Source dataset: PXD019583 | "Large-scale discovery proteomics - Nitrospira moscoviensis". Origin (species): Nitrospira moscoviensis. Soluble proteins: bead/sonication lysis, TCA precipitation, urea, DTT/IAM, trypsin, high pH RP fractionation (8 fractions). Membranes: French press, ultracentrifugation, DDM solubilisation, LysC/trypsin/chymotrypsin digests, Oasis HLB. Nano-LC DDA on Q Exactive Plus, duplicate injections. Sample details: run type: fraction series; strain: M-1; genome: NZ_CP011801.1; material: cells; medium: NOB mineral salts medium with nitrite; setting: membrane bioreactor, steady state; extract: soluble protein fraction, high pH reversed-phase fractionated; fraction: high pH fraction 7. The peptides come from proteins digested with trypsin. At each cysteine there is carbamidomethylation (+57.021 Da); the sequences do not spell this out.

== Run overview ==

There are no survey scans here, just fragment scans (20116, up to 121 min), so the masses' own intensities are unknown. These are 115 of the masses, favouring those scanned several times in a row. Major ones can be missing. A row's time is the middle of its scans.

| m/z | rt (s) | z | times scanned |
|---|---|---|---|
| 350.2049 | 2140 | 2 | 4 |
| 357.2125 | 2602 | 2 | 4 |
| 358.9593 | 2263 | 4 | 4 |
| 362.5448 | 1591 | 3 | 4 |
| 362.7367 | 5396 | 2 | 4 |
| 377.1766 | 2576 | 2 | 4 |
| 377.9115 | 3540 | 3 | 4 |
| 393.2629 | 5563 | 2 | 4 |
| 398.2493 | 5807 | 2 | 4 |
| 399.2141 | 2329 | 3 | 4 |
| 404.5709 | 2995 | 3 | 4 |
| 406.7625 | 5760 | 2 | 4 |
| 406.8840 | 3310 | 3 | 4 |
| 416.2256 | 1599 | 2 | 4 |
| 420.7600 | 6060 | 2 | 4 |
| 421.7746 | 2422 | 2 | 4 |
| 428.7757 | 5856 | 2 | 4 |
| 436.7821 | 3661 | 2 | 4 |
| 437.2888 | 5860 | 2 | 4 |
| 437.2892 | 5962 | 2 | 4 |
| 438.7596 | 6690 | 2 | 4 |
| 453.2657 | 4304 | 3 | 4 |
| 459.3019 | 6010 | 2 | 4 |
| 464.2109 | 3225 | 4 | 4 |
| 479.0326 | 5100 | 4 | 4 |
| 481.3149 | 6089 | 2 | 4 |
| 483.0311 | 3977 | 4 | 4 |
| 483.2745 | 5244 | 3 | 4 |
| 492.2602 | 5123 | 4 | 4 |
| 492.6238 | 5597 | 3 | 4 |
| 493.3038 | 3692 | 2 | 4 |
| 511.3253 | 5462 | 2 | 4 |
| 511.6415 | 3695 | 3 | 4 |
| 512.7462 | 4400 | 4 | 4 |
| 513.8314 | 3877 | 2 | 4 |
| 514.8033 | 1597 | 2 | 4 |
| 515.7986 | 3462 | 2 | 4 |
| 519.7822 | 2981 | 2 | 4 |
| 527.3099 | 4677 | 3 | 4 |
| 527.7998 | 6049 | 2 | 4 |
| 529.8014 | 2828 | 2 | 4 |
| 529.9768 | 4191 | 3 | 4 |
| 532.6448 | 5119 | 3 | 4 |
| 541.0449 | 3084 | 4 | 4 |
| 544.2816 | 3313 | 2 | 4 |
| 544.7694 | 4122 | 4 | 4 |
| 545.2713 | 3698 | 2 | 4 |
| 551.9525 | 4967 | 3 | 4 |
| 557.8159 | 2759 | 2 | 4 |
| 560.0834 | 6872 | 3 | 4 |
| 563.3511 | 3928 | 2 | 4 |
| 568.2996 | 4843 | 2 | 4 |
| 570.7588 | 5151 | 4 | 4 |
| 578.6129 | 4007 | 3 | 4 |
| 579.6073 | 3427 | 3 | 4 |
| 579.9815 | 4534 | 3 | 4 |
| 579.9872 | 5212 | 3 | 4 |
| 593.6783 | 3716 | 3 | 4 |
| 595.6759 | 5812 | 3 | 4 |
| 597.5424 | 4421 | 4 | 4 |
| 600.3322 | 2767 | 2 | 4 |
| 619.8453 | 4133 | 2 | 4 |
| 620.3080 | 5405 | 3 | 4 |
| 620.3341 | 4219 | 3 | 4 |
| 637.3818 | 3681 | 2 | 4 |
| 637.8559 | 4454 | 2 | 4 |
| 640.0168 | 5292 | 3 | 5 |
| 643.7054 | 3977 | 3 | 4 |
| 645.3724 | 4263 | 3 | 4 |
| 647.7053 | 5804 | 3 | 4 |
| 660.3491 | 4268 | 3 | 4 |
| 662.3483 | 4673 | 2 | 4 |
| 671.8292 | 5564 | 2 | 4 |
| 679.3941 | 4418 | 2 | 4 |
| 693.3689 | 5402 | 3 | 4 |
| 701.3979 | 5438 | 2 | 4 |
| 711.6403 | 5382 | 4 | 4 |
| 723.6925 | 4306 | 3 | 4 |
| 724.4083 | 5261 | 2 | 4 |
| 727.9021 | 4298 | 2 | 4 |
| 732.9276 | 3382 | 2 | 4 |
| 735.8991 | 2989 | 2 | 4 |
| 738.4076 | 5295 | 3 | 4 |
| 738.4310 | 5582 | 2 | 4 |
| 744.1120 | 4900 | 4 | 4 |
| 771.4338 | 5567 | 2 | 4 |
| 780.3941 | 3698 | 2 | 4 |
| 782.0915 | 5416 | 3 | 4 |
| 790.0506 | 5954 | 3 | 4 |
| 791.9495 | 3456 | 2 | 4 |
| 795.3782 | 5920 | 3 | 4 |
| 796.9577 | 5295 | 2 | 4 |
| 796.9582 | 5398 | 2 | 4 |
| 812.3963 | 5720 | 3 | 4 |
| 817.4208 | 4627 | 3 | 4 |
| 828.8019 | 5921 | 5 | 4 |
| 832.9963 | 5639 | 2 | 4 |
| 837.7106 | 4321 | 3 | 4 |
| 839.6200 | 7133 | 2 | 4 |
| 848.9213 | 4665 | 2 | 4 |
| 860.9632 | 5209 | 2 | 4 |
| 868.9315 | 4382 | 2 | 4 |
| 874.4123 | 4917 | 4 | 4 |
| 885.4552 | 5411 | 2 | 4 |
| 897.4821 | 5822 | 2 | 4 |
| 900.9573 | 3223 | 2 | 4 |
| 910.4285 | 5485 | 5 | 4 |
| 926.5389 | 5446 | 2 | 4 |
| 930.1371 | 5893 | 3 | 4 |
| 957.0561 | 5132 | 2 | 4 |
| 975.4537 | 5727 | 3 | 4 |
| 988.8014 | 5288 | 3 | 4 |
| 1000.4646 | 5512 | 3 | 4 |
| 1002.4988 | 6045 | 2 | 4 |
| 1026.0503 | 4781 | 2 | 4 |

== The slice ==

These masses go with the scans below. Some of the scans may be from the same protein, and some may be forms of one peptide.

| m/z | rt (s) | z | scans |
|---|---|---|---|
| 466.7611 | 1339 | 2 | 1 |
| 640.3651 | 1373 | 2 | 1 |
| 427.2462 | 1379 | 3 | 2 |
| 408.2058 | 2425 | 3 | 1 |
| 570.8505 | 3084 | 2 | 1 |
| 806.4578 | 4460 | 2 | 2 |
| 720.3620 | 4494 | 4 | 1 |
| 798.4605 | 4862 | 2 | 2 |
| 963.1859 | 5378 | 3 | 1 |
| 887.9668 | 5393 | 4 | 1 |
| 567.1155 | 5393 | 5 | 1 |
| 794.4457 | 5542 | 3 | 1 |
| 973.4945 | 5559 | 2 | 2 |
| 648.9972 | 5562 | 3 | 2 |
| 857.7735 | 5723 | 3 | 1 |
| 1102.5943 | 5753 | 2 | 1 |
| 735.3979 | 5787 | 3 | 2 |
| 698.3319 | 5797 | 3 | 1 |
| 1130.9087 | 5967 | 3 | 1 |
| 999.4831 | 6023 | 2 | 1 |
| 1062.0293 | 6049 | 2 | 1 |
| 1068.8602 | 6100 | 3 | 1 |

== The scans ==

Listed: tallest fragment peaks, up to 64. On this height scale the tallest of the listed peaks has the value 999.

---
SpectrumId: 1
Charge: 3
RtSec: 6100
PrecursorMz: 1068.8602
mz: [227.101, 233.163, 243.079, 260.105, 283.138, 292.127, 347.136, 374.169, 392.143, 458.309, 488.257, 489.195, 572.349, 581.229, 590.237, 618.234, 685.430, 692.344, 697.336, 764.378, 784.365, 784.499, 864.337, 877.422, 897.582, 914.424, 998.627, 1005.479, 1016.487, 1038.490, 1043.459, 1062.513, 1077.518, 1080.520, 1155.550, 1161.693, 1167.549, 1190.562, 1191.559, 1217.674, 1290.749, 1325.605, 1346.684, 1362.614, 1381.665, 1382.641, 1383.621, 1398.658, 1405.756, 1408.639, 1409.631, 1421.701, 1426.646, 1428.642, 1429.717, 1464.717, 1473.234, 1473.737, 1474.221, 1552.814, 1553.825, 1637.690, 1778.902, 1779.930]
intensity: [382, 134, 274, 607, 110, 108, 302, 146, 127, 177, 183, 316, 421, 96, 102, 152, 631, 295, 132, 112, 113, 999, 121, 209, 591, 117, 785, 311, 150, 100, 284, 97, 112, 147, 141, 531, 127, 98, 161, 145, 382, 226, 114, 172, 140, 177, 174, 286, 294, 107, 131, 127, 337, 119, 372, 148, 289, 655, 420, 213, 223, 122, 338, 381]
Sequence: MQSPAGWREPGQTPEFDEYTIVLNGLLR, probability 99%
Fragment matches: 784.499 = y7 | 998.627 = y9 | 1473.737 = y26 2+ 13C | 685.430 = y6 | 260.105 = b2 | 897.582 = y8 | 1161.693 = y10 | 572.349 = y5 | 1290.749 = y11 | 227.101 = EP internal | 1429.717 = y25 2+ | 1778.902 = y15 | 1426.646 = b13 | 489.195 = PEFD internal | 347.136 = b3 | 1405.756 = y12 | 1473.234 = y26 2+ | 1398.658 = a13 | 1043.459 = b9 | 243.079 = b2-NH3 | 1325.605 = b12 | 1553.825 = y13 13C | 1552.814 = y13 | 458.309 = y4 | 618.234 = PEFDE internal | 1464.717 = y26-NH3 2+ | 374.169 = PEF internal | 697.336 = PAGWRE internal | 1409.631 = b13-NH3 | 392.143 = EFD internal | 914.424 = b8 | 283.138 = PGQ internal | 1408.639 = b13-H2O

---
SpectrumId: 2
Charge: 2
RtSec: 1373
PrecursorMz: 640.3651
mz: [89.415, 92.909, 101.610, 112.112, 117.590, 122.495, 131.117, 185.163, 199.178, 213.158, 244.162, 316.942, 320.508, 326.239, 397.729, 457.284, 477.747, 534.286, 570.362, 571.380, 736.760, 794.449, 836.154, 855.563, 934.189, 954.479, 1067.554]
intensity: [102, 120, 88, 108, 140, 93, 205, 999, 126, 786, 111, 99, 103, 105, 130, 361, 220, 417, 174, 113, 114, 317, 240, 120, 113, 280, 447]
Sequence: VILCSHLGRPK, probability 99%
Fragment matches: 185.163 = a2 | 213.158 = b2 | 1067.554 = y9 | 534.286 = y9 2+ | 457.284 = y4 | 794.449 = y7 | 954.479 = y8 | 477.747 = y8 2+ | 570.362 = y5 | 397.729 = y7 2+ | 244.162 = y2 | 326.239 = b3

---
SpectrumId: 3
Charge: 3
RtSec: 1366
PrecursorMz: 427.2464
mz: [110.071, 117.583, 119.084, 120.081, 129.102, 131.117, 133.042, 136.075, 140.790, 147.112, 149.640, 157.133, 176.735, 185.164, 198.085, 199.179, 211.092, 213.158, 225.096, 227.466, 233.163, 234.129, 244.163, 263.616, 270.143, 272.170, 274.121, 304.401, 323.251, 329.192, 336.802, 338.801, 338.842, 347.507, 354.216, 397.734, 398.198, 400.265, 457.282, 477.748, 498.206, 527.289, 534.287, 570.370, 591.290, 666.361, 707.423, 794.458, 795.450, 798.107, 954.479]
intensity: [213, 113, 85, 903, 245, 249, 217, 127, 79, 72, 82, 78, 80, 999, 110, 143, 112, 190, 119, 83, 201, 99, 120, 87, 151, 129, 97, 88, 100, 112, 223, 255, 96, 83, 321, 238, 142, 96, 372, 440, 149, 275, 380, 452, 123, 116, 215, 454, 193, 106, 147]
Same neutral mass as scan 2, at another charge and at about the same time. Recurring here: scan 2's y2, y4, y5, y7, y7 2+, y8, y8 2+ and y9 2+.
Sequence: VILCSHLGRPK, probability 99%
Fragment matches: 185.164 = a2 | 794.458 = y7 | 570.370 = y5 | 477.748 = y8 2+ | 534.287 = y9 2+ | 457.282 = y4 | 354.216 = y6 2+ | 129.102 = y1-H2O | 397.734 = y7 2+ | 133.042 = C(cam) immonium | 707.423 = y6 | 110.071 = H immonium | 213.158 = b2 | 498.206 = LCSH internal | 954.479 = y8 | 244.163 = y2 | 225.096 = SH internal | 274.121 = LC internal | 400.265 = y3 | 147.112 = y1

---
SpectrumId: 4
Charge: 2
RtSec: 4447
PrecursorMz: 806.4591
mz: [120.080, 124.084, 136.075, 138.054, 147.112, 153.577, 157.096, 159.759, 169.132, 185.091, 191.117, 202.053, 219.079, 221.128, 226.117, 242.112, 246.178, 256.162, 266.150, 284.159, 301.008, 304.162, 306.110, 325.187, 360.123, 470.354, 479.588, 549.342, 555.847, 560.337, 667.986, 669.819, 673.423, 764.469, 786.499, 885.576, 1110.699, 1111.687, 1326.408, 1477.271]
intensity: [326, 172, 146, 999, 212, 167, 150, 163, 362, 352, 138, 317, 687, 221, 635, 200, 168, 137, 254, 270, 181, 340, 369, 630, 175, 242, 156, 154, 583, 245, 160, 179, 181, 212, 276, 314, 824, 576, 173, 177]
Sequence: AM(ox)SPVPQVLLNVTVK, probability 99%
Fragment matches: 1110.699 = y10 | 219.079 = b2 | 325.187 = VPQ internal | 555.847 = y10 2+ | 306.110 = b3 | 885.576 = y8 | 786.499 = y7 | 284.159 = SPV internal | 266.150 = SPV-H2O internal | 560.337 = y5 | 147.112 = y1 | 242.112 = b3-CH4SO | 673.423 = y6 | 246.178 = y2

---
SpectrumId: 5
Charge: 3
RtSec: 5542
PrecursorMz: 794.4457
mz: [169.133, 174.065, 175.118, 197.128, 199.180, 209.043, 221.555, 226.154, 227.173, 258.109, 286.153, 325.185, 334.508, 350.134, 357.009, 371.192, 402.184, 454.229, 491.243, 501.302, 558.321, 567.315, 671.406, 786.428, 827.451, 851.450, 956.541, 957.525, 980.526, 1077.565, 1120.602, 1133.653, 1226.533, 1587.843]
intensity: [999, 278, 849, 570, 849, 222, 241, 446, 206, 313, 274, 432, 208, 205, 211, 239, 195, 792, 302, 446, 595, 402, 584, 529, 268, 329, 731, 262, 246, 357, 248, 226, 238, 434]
Sequence: ILPVQEIPKGWYGLDIGPASVK via the M+1 peak, probability 90%
Fragment matches: 199.180 = a2 | 454.229 = PVQE internal | 956.541 = y10 | 558.321 = y6 | 671.406 = y7 | 786.428 = y8 | 501.302 = y5 | 1587.843 = y15 | 325.185 = PVQ internal | 1077.565 = y20 2+ | 980.526 = b18-NH3 2+ | 371.192 = QEI internal | 227.173 = b2

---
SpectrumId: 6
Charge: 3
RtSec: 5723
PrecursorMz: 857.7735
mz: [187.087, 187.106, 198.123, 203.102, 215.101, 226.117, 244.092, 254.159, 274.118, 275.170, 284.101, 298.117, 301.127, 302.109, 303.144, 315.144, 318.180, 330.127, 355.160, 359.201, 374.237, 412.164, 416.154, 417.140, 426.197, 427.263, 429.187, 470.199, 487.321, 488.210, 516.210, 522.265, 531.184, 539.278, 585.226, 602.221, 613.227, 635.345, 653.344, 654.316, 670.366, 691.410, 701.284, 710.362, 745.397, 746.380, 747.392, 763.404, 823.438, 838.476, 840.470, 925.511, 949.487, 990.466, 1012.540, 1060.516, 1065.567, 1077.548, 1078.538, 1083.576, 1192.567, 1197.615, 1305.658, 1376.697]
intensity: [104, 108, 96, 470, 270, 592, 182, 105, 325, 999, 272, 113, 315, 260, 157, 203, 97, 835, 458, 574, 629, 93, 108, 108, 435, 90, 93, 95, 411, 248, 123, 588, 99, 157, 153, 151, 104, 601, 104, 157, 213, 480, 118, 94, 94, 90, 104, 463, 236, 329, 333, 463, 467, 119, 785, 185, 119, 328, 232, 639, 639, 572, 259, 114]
Sequence: unidentified

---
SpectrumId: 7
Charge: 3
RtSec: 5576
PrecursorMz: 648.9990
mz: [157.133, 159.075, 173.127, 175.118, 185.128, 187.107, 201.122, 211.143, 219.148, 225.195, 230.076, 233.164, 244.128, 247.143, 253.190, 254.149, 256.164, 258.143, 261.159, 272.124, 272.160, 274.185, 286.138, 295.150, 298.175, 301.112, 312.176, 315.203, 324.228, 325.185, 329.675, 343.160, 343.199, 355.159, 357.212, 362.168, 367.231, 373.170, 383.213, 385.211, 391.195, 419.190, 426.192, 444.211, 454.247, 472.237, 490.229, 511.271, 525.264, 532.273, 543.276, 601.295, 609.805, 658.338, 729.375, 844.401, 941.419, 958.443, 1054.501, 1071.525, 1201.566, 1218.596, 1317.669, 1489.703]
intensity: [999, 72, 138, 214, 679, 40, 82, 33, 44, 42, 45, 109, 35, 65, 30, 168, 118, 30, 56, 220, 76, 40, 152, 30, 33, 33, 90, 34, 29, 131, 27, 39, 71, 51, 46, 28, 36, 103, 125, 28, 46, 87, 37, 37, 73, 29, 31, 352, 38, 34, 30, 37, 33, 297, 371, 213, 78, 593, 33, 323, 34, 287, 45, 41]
Sequence: ALASLGDVFINDAFGAAHR, probability 99%
Fragment matches: 157.133 = a2 | 185.128 = b2 | 958.443 = y9 | 729.375 = y7 | 511.271 = y5 | 1071.525 = y10 | 658.338 = y6 | 1218.596 = y11 | 272.124 = GDV internal | 175.118 = y1 | 844.401 = y8 | 254.149 = LAS-H2O internal | 286.138 = LGD internal | 173.127 = SL-CO internal | 325.185 = b4-H2O | 383.213 = y3 | 256.164 = b3 | 233.164 = FI-CO internal | 373.170 = SLGD internal | 312.176 = y2 | 419.190 = GDVF internal | 201.122 = SL internal | 941.419 = y9-NH3 | 272.160 = LAS internal | 454.247 = y4 | 159.075 = AS internal | 343.199 = b4 | 247.143 = VF internal | 261.159 = FI internal | 230.076 = ND internal | 1317.669 = y12 | 219.148 = VF-CO internal | 1489.703 = y14 | 343.160 = IND internal | 1201.566 = y11-NH3 | 315.203 = a4 | 1054.501 = y10-NH3 | 609.805 = y11 2+ | 301.112 = NDA internal | 490.229 = FIND internal | 258.143 = SLG internal | 295.150 = y2-NH3 | 362.168 = DVF internal | 329.675 = y6 2+

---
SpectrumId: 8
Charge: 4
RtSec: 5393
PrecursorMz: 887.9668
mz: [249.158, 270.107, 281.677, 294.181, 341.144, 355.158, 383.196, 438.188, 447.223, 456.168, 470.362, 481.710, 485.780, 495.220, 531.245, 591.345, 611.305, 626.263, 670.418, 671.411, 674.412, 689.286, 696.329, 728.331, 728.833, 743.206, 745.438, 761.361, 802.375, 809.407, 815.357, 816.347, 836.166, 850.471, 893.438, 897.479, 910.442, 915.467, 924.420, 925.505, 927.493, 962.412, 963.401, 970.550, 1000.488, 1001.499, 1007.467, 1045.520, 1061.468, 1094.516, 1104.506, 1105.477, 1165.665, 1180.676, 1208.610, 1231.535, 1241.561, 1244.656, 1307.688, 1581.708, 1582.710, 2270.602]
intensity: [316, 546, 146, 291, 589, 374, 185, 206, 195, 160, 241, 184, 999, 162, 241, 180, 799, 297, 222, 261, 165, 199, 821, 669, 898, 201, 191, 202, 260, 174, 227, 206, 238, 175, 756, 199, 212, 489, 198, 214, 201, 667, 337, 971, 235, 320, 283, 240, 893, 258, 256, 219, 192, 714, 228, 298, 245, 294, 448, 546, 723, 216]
Sequence: YHHTFEFVPGDIGGQAIDKVGVPLPQETLALAK via the M+1 peak, probability 60%
Fragment matches: 485.780 = y9 2+ | 970.550 = y9 | 1061.468 = b8 | 1180.676 = y11 | 962.412 = b7 | 270.107 = PGD internal | 355.158 = PQE internal | 531.245 = b8 2+ | 815.357 = b6 | 438.188 = b3 | 745.438 = y7 | 481.710 = b7 2+

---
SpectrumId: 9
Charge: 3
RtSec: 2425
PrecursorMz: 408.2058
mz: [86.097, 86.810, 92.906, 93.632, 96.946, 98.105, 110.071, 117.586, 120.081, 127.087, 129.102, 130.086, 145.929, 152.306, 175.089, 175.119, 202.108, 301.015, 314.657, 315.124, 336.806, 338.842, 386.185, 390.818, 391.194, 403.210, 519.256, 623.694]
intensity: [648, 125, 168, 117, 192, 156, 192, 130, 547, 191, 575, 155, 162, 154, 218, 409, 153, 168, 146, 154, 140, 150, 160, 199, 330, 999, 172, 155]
Sequence: no peptide assigned

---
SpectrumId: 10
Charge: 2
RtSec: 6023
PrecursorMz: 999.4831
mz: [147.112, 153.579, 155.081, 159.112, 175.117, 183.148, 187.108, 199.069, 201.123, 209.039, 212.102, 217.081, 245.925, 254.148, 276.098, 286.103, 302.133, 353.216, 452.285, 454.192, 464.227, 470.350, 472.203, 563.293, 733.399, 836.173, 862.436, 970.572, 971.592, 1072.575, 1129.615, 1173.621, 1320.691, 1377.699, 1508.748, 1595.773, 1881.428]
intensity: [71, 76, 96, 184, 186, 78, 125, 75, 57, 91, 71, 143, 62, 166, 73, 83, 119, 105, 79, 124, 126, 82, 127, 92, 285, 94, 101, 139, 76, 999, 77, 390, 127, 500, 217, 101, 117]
Sequence: SVDTSMGFTPLEGLVMGTR, probability 99%
Fragment matches: 1072.575 = y10 | 1377.699 = y13 | 1173.621 = y11 | 733.399 = y7 | 1508.748 = y14 | 175.117 = y1 | 159.112 = a2 | 217.081 = DT internal | 1320.691 = y12 | 472.203 = b5-H2O | 464.227 = y4 | 187.108 = b2 | 302.133 = b3 | 862.436 = y8 | 1595.773 = y15 | 563.293 = y5 | 199.069 = DT-H2O internal | 276.098 = SMG internal

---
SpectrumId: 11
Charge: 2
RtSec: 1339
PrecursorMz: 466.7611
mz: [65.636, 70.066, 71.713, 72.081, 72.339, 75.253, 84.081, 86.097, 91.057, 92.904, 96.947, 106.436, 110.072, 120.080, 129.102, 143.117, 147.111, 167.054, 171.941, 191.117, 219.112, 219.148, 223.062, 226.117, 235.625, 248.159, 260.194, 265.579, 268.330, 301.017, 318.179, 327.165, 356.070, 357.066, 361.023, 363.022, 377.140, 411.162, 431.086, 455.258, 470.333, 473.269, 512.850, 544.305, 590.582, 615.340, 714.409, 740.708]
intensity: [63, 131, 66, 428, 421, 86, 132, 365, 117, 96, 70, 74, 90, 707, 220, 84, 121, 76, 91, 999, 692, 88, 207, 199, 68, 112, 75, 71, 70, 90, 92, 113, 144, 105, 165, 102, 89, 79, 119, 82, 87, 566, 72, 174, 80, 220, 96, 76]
Sequence: AFVAAPQTK, probability 99%
Fragment matches: 191.117 = a2 | 120.080 = F immonium | 219.112 = b2 | 473.269 = y4 | 72.081 = V immonium | 129.102 = y1-H2O | 615.340 = y6 | 226.117 = PQ internal | 544.305 = y5 | 84.081 = K-NH3 immonium | 70.066 = P immonium | 147.111 = y1 | 327.165 = PQT internal | 248.159 = y2 | 714.409 = y7 | 318.179 = b3 | 455.258 = y4-H2O

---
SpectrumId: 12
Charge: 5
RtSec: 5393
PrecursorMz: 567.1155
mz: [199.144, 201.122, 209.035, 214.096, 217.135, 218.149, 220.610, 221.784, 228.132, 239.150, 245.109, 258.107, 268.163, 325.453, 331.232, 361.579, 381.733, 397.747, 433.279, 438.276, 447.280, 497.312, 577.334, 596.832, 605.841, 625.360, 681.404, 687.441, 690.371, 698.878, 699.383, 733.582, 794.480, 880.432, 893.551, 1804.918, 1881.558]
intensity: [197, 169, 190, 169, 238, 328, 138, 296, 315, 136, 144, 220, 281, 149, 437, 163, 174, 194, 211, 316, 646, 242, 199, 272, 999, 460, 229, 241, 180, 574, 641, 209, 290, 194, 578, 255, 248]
Sequence: EKRPAVIVVQEWWGLTDHIKDIAK, probability 90%
Fragment matches: 605.841 = y11 2+ | 447.280 = b8 2+ | 699.383 = y12 2+ 13C | 893.551 = b8 | 698.878 = y12 2+ | 625.360 = b11 2+ | 331.232 = y3 | 218.149 = y2 | 438.276 = b8-H2O 2+ | 228.132 = VQ internal | 794.480 = b7 | 268.163 = PAV internal | 596.832 = y11-H2O 2+ | 687.441 = y6 | 681.404 = b6 | 258.107 = QE internal | 577.334 = y10 2+ | 199.144 = VV internal | 397.747 = b7 2+ | 690.371 = y12-NH3 2+ | 201.122 = y2-NH3

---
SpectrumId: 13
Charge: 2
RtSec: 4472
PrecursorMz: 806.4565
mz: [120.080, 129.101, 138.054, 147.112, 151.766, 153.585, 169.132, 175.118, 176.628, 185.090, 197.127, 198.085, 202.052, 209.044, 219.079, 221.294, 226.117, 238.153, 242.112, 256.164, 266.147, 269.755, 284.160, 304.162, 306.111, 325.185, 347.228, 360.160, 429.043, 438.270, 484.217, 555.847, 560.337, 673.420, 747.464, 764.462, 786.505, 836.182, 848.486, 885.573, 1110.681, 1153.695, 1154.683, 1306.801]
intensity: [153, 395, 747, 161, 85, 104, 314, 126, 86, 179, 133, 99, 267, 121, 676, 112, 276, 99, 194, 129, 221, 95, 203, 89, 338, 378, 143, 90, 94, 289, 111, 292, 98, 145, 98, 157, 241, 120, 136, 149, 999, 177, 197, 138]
Same precursor as scan 4 and at about the same time. Shared peaks include scan 4's b3, y1, y5, y6, y7, y8, y10 and y10 2+.
Sequence: AM(ox)SPVPQVLLNVTVK, probability 99%
Fragment matches: 1110.681 = y10 | 219.079 = b2 | 129.101 = y1-H2O | 325.185 = VPQ internal | 306.111 = b3 | 555.847 = y10 2+ | 438.270 = PQVL internal | 786.505 = y7 | 266.147 = SPV-H2O internal | 284.160 = SPV internal | 242.112 = b3-CH4SO | 147.112 = y1 | 885.573 = y8 | 673.420 = y6 | 347.228 = y3 | 1306.801 = y12 | 484.217 = b5-H2O | 560.337 = y5

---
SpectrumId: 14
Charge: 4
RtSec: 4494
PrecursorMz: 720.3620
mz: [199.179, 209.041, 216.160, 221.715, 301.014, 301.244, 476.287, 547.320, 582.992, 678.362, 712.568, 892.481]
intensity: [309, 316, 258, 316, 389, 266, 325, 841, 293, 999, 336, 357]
Sequence: YGIGEPTMTHPHPLSAPQATLMASLTR via the M+1 peak, probability 60%
Fragment matches: 678.362 = y6 | 547.320 = y5 | 892.481 = y8 | 476.287 = y4

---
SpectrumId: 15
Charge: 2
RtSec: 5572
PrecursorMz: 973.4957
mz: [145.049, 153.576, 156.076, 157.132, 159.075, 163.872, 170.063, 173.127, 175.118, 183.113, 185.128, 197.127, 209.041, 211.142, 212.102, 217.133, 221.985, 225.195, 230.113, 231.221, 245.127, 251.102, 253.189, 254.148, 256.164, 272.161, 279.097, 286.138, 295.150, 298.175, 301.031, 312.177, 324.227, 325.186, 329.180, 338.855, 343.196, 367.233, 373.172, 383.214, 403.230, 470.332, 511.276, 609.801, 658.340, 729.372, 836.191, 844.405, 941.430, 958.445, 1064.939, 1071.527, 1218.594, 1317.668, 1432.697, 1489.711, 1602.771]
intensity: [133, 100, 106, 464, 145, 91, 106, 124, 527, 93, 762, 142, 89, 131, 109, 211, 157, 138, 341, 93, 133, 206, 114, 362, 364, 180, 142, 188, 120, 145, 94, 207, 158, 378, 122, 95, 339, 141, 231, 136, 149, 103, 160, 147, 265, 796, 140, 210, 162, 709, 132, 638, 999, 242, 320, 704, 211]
Sequence: ALASLGDVFINDAFGAAHR via the M+1 peak, probability 99%
Fragment matches: 1218.594 = y11 | 729.372 = y7 | 185.128 = b2 | 958.445 = y9 | 1489.711 = y14 | 1071.527 = y10 | 175.118 = y1 | 157.132 = a2 | 325.186 = b4-H2O | 256.164 = b3 | 254.148 = LAS-H2O internal | 343.196 = b4 | 1432.697 = y13 | 658.340 = y6 | 1317.668 = y12 | 373.172 = SLGD internal | 844.405 = y8 | 312.177 = y2 | 286.138 = LGD internal | 272.161 = LAS internal | 941.430 = y9-NH3 | 511.276 = y5 | 609.801 = y11 2+ | 159.075 = AS internal | 383.214 = y3 | 329.180 = ASLG internal | 295.150 = y2-NH3

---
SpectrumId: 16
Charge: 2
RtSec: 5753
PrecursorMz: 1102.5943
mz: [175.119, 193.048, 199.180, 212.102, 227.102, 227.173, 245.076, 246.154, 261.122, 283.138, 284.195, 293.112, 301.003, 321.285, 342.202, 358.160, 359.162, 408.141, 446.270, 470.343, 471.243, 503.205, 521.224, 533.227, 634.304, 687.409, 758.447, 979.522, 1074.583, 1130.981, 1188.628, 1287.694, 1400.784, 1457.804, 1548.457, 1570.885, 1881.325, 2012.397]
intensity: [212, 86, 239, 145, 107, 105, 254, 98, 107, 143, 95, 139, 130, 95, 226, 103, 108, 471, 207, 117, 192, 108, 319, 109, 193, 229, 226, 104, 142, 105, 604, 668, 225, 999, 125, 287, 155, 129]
Sequence: LIDEYIGLVNSQTAQLSIAR, probability 99%
Fragment matches: 1457.804 = y14 | 1287.694 = y12 | 1188.628 = y11 | 408.141 = DEY internal | 521.224 = IDEY internal | 1570.885 = y15 | 245.076 = DE internal | 199.180 = a2 | 687.409 = y6 | 342.202 = b3 | 758.447 = y7 | 1400.784 = y13 | 175.119 = y1 | 446.270 = y4 | 634.304 = b5 | 471.243 = b4 | 1074.583 = y10 | 293.112 = EY internal | 227.173 = b2 | 358.160 = IDE internal | 246.154 = y2 | 284.195 = IGL internal

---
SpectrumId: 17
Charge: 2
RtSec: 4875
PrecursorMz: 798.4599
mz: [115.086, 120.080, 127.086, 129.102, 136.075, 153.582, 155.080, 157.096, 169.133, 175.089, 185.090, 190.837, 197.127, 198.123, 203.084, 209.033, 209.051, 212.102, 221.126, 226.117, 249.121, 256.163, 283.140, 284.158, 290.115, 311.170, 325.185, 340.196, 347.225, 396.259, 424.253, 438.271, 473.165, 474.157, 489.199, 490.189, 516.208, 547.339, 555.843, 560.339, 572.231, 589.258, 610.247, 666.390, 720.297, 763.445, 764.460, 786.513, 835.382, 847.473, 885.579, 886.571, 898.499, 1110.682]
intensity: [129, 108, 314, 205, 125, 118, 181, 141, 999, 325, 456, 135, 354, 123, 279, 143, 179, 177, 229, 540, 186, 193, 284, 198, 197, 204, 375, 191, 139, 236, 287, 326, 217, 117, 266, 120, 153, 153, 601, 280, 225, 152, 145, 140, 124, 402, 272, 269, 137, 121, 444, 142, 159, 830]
Compared with scan 13, the neutral mass is about 15.99 Da lighter. The peaks in common include scan 13's y3, y5, y7, y8, y10 and y10 2+. Moved by the same mass: scan 13's b2 to 203.084, b3 to 290.115.
Sequence: AMSPVPQVLLNVTVK, probability 99%
Fragment matches: 1110.682 = y10 | 555.843 = y10 2+ | 885.579 = y8 | 325.185 = VPQ internal | 438.271 = PQVL internal | 175.089 = a2 | 424.253 = VPQV internal | 560.339 = y5 | 203.084 = b2 | 786.513 = y7 | 129.102 = y1-H2O | 284.158 = SPV internal | 290.115 = b3 | 547.339 = y10-NH3 2+ | 347.225 = y3

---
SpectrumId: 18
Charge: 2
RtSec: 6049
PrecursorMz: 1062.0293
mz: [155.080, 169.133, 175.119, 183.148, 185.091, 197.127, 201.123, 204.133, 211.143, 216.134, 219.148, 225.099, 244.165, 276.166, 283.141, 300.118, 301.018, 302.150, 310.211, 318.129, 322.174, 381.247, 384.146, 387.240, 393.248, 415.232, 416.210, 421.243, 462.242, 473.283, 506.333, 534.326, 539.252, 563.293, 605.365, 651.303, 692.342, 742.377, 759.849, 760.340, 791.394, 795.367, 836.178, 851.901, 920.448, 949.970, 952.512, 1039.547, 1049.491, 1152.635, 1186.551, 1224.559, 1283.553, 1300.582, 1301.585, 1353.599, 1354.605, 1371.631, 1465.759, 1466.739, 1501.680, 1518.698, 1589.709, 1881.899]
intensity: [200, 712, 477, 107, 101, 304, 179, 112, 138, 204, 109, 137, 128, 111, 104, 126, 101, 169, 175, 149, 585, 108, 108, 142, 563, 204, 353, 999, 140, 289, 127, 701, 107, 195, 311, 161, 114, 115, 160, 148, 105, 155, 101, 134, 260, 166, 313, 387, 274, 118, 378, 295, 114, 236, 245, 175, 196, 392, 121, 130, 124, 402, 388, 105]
Sequence: (pyro)-QLPVLAFANHEEVETWTR, probability 99%
Fragment matches: 421.243 = b4 | 534.326 = b5 | 322.174 = b3 | 393.248 = a4 | 175.119 = y1 | 1518.698 = y12 | 1371.631 = y11 | 1589.709 = y13 | 1186.551 = y9 | 605.365 = b6 | 197.127 = a2 | 1049.491 = y8 | 920.448 = y7 | 1301.585 = y10 13C | 1300.582 = y10 | 1354.605 = y11-NH3 | 563.293 = y4 | 310.211 = LPV internal | 1353.599 = y11-H2O | 949.970 = y16 2+ | 759.849 = y12 2+ | 795.367 = y13 2+ | 462.242 = y3 | 211.143 = LP internal | 851.901 = y14 2+ | 506.333 = a5 | 1501.680 = y12-NH3 | 1283.553 = y10-NH3 | 692.342 = y5 | 276.166 = y2 | 381.247 = PVLA internal | 183.148 = LP-CO internal | 791.394 = y6 | 1881.899 = y16-NH3

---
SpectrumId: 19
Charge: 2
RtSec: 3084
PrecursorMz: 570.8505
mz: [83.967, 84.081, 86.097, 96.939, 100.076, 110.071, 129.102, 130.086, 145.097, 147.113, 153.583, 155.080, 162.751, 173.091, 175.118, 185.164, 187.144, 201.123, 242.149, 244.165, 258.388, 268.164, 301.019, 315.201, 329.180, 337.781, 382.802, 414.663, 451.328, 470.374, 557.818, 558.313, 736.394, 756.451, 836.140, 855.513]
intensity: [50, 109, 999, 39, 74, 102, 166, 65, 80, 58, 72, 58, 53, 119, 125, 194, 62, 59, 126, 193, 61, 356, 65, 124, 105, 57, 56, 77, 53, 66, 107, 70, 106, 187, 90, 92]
Sequence: ATLVGSALIAPK, probability 99%
Fragment matches: 86.097 = L/I immonium | 268.164 = b3-H2O | 244.165 = y2 | 756.451 = y8 | 129.102 = y1-H2O | 315.201 = y3 | 173.091 = b2 | 84.081 = K-NH3 immonium | 329.180 = GSAL internal | 855.513 = y9 | 145.097 = a2 | 130.086 = y1-NH3 | 147.113 = y1 | 155.080 = b2-H2O

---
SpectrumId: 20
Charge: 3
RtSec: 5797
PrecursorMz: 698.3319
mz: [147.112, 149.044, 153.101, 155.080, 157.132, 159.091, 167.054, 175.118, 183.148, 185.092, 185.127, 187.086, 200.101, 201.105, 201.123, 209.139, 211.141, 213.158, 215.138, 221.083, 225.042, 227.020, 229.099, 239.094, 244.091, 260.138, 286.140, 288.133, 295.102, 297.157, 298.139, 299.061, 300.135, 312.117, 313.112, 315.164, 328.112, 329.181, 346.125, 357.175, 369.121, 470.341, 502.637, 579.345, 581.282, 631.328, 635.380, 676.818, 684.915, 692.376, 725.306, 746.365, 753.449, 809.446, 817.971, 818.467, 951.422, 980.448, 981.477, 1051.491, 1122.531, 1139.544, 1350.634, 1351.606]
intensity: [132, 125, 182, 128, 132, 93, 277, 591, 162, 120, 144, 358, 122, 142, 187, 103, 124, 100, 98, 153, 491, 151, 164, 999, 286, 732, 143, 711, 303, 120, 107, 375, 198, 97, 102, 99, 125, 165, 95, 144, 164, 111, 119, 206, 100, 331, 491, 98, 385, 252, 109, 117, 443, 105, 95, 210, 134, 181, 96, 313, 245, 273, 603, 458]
Sequence: TWLGDAVPMAASFDTAFHR, probability 90%
Fragment matches: 260.138 = a2 | 288.133 = b2 | 1350.634 = y12 | 175.118 = y1 | 631.328 = y5 | 1051.491 = y9 | 244.091 = GDA internal | 1122.531 = y10 | 300.135 = PMA internal | 980.448 = y8 | 357.175 = LGDA internal | 286.140 = LGD internal | 746.365 = y6 | 159.091 = W immonium

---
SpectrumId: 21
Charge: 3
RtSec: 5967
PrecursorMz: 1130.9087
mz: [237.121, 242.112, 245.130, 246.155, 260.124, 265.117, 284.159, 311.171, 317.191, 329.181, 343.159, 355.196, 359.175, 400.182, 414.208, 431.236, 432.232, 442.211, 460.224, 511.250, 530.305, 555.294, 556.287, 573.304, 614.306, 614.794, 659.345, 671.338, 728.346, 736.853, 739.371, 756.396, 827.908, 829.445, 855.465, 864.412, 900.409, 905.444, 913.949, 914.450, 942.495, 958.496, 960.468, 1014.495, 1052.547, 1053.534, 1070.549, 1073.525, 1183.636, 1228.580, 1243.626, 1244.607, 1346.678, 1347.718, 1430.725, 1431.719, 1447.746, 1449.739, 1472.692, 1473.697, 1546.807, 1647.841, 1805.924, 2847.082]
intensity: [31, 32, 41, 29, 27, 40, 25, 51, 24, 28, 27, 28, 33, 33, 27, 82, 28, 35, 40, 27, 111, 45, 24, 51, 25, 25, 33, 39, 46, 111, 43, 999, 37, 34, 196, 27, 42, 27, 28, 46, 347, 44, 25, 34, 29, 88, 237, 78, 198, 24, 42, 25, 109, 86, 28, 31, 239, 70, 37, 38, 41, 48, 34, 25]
Sequence: LMNTLKQEDGLNDLSATVTYLQSVPEVNAAR, probability 99%
Fragment matches: 756.396 = y7 | 942.495 = y9 | 1447.746 = y13 | 1070.549 = y10 | 1183.636 = y11 | 855.465 = y8 | 736.853 = b13 2+ | 530.305 = y5 | 1053.534 = y10-NH3 | 431.236 = y4 | 1073.525 = b9 | 311.171 = NTL-H2O internal | 573.304 = b5 | 1647.841 = y15 | 728.346 = b13-NH3 2+ | 914.450 = b17-NH3 2+ | 555.294 = b5-H2O | 958.496 = b8 | 739.371 = y7-NH3 | 1243.626 = b11 | 245.130 = b2 | 1546.807 = y14 | 460.224 = b4 | 265.117 = TY internal | 1473.697 = b13 13C | 827.908 = b15-H2O 2+ | 1472.692 = b13 | 442.211 = b4-H2O | 1805.924 = y17 | 829.445 = b7 | 1014.495 = b19-NH3 2+ | 659.345 = y6 | 400.182 = DGLN internal | 359.175 = b3 | 242.112 = SAT-H2O internal | 237.121 = TY-CO internal | 1431.719 = y13-NH3 13C | 246.155 = y2 | 1052.547 = y10-H2O | 913.949 = b17-H2O 2+ | 1430.725 = y13-NH3 | 329.181 = NTL internal | 414.208 = y4-NH3 | 260.124 = SAT internal | 511.250 = PEVNA internal | 343.159 = LND internal | 284.159 = SVP internal | 317.191 = y3

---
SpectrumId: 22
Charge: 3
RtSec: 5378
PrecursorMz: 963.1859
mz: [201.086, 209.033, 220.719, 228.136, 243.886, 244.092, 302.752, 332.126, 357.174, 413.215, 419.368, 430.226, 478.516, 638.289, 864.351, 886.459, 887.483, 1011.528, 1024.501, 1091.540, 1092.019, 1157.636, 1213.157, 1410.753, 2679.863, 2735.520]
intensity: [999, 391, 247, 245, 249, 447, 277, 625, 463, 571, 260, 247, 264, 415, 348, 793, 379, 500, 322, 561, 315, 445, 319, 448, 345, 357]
Sequence: AEMLQSLAIRPNIPEVLNNLGTVHEK via the M+1 peak, probability 60%
Fragment matches: 201.086 = b2 | 332.126 = b3 | 413.215 = y3 | 1011.528 = y9 | 1157.636 = y21 2+ | 887.483 = y16 2+ | 1213.157 = y22-NH3 2+

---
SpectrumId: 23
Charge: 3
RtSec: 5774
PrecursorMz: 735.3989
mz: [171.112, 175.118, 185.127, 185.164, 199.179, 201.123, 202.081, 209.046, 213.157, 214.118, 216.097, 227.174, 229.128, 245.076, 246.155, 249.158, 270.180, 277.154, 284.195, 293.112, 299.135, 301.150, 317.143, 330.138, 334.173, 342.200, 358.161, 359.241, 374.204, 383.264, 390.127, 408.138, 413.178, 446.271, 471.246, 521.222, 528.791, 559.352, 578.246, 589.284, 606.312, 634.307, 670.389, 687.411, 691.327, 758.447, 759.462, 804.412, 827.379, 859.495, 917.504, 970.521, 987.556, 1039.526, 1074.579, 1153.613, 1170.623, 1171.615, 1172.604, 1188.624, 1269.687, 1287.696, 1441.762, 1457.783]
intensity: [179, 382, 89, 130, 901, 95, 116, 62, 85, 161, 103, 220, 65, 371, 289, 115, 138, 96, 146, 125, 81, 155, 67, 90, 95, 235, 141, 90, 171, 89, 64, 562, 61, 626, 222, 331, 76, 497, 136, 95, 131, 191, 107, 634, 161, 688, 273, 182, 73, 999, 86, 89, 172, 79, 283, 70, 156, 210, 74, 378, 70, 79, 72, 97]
The same neutral mass as scan 16, in a different charge state and at about the same time. The peaks in common include scan 16's y2, y4, y6, y7, y10, y11, y12 and y14.
Sequence: LIDEYIGLVNSQTAQLSIAR, probability 99%
Fragment matches: 859.495 = y8 | 199.179 = a2 | 758.447 = y7 | 687.411 = y6 | 446.271 = y4 | 408.138 = DEY internal | 559.352 = y5 | 175.118 = y1 | 1188.624 = y11 | 245.076 = DE internal | 521.222 = IDEY internal | 246.155 = y2 | 1074.579 = y10 | 342.200 = b3 | 471.246 = b4 | 227.174 = b2 | 634.307 = b5 | 804.412 = b7 | 171.112 = IG internal | 987.556 = y9 | 214.118 = VN internal | 1170.623 = y11-H2O | 301.150 = VNS internal | 284.195 = IGL internal | 358.161 = IDE internal | 270.180 = GLV internal | 606.312 = a5 | 185.164 = LV-CO internal | 293.112 = EY internal | 202.081 = NS internal | 249.158 = YI-CO internal | 670.389 = y6-NH3 | 216.097 = SQ internal | 1457.783 = y14 | 277.154 = YI internal | 201.123 = LS internal | 334.173 = YIG internal | 359.241 = y3 | 330.138 = NSQ internal | 185.127 = IA internal | 383.264 = IGLV internal | 970.521 = y9-NH3 | 917.504 = b8 | 213.157 = LV internal | 299.135 = SQT-H2O internal | 1287.696 = y12 | 528.791 = y10-H2O 2+ | 1269.687 = y12-H2O | 317.143 = SQT internal | 229.128 = y2-NH3 | 390.127 = DEY-H2O internal

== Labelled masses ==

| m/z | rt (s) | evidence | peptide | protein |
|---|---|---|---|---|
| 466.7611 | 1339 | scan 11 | AFVAAPQTK | Dienelactone hydrolase-like enzyme (A0A0K2GA41) |
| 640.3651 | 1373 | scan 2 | VILCSHLGRPK | pgk |
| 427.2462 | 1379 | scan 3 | VILCSHLGRPK | pgk |
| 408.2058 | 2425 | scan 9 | no label | - |
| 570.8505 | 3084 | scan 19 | ATLVGSALIAPK | PilZ domain-containing protein (A0A0K2GHP2) |
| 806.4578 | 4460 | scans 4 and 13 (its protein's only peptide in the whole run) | AM(ox)SPVPQVLLNVTVK | glmM (rests on one peptide) |
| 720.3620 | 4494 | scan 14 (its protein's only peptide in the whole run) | YGIGEPTMTHPHPLSAPQATLMASLTR via the M+1 peak (uncertain) | oliA, if the peptide is right (rests on one peptide) |
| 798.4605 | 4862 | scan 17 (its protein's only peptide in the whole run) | AMSPVPQVLLNVTVK | glmM (rests on one peptide) |
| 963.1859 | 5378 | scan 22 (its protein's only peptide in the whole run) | AEMLQSLAIRPNIPEVLNNLGTVHEK via the M+1 peak (uncertain) | Uncharacterized protein (A0A0K2G711), if the peptide is right (rests on one peptide) |
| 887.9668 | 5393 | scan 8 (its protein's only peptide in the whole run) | YHHTFEFVPGDIGGQAIDKVGVPLPQETLALAK via the M+1 peak (uncertain) | leuB, if the peptide is right (rests on one peptide) |
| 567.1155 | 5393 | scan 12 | EKRPAVIVVQEWWGLTDHIKDIAK | Dienelactone hydrolase-like enzyme (A0A0K2GA41) |
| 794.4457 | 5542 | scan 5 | ILPVQEIPKGWYGLDIGPASVK via the M+1 peak | pgk |
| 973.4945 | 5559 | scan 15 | ALASLGDVFINDAFGAAHR via the M+1 peak | pgk |
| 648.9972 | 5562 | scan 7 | ALASLGDVFINDAFGAAHR | pgk |
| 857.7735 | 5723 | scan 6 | no label | - |
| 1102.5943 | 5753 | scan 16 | LIDEYIGLVNSQTAQLSIAR | Cupin (A0A0K2GHS6) |
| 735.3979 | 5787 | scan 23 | LIDEYIGLVNSQTAQLSIAR | Cupin (A0A0K2GHS6) |
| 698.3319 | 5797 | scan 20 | TWLGDAVPMAASFDTAFHR | ackA |
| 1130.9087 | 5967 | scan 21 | LMNTLKQEDGLNDLSATVTYLQSVPEVNAAR | Dienelactone hydrolase-like enzyme (A0A0K2GA41) |
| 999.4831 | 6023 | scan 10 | SVDTSMGFTPLEGLVMGTR | ackA |
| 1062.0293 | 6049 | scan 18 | (pyro)-QLPVLAFANHEEVETWTR | Response regulatory domain-containing protein (A0A0K2G929) |
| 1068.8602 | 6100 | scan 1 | MQSPAGWREPGQTPEFDEYTIVLNGLLR | Cupin (A0A0K2GHS6) |

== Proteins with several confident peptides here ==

- Scans 1, 16 and 23: 2 peptides of Cupin (NITMOv2_4099, A0A0K2GHS6). These scans cover residues 20-67 of its 121 residues.
- Scans 2, 3, 5, 7 and 15: 3 peptides of Phosphoglycerate kinase (pgk, A0A0K2G913). These scans cover residues 57-67, 136-154 and 284-305 of its 399 residues.
- Scans 10 and 20: 2 peptides of Acetate kinase (ackA, A0A0K2GDC4). These scans cover residues 131-149 and 219-237 of its 401 residues.
- Scans 11, 12 and 21: 3 peptides of Dienelactone hydrolase-like enzyme (NITMOv2_1414, A0A0K2GA41). These scans cover residues 22-54 and 86-116 of its 235 residues.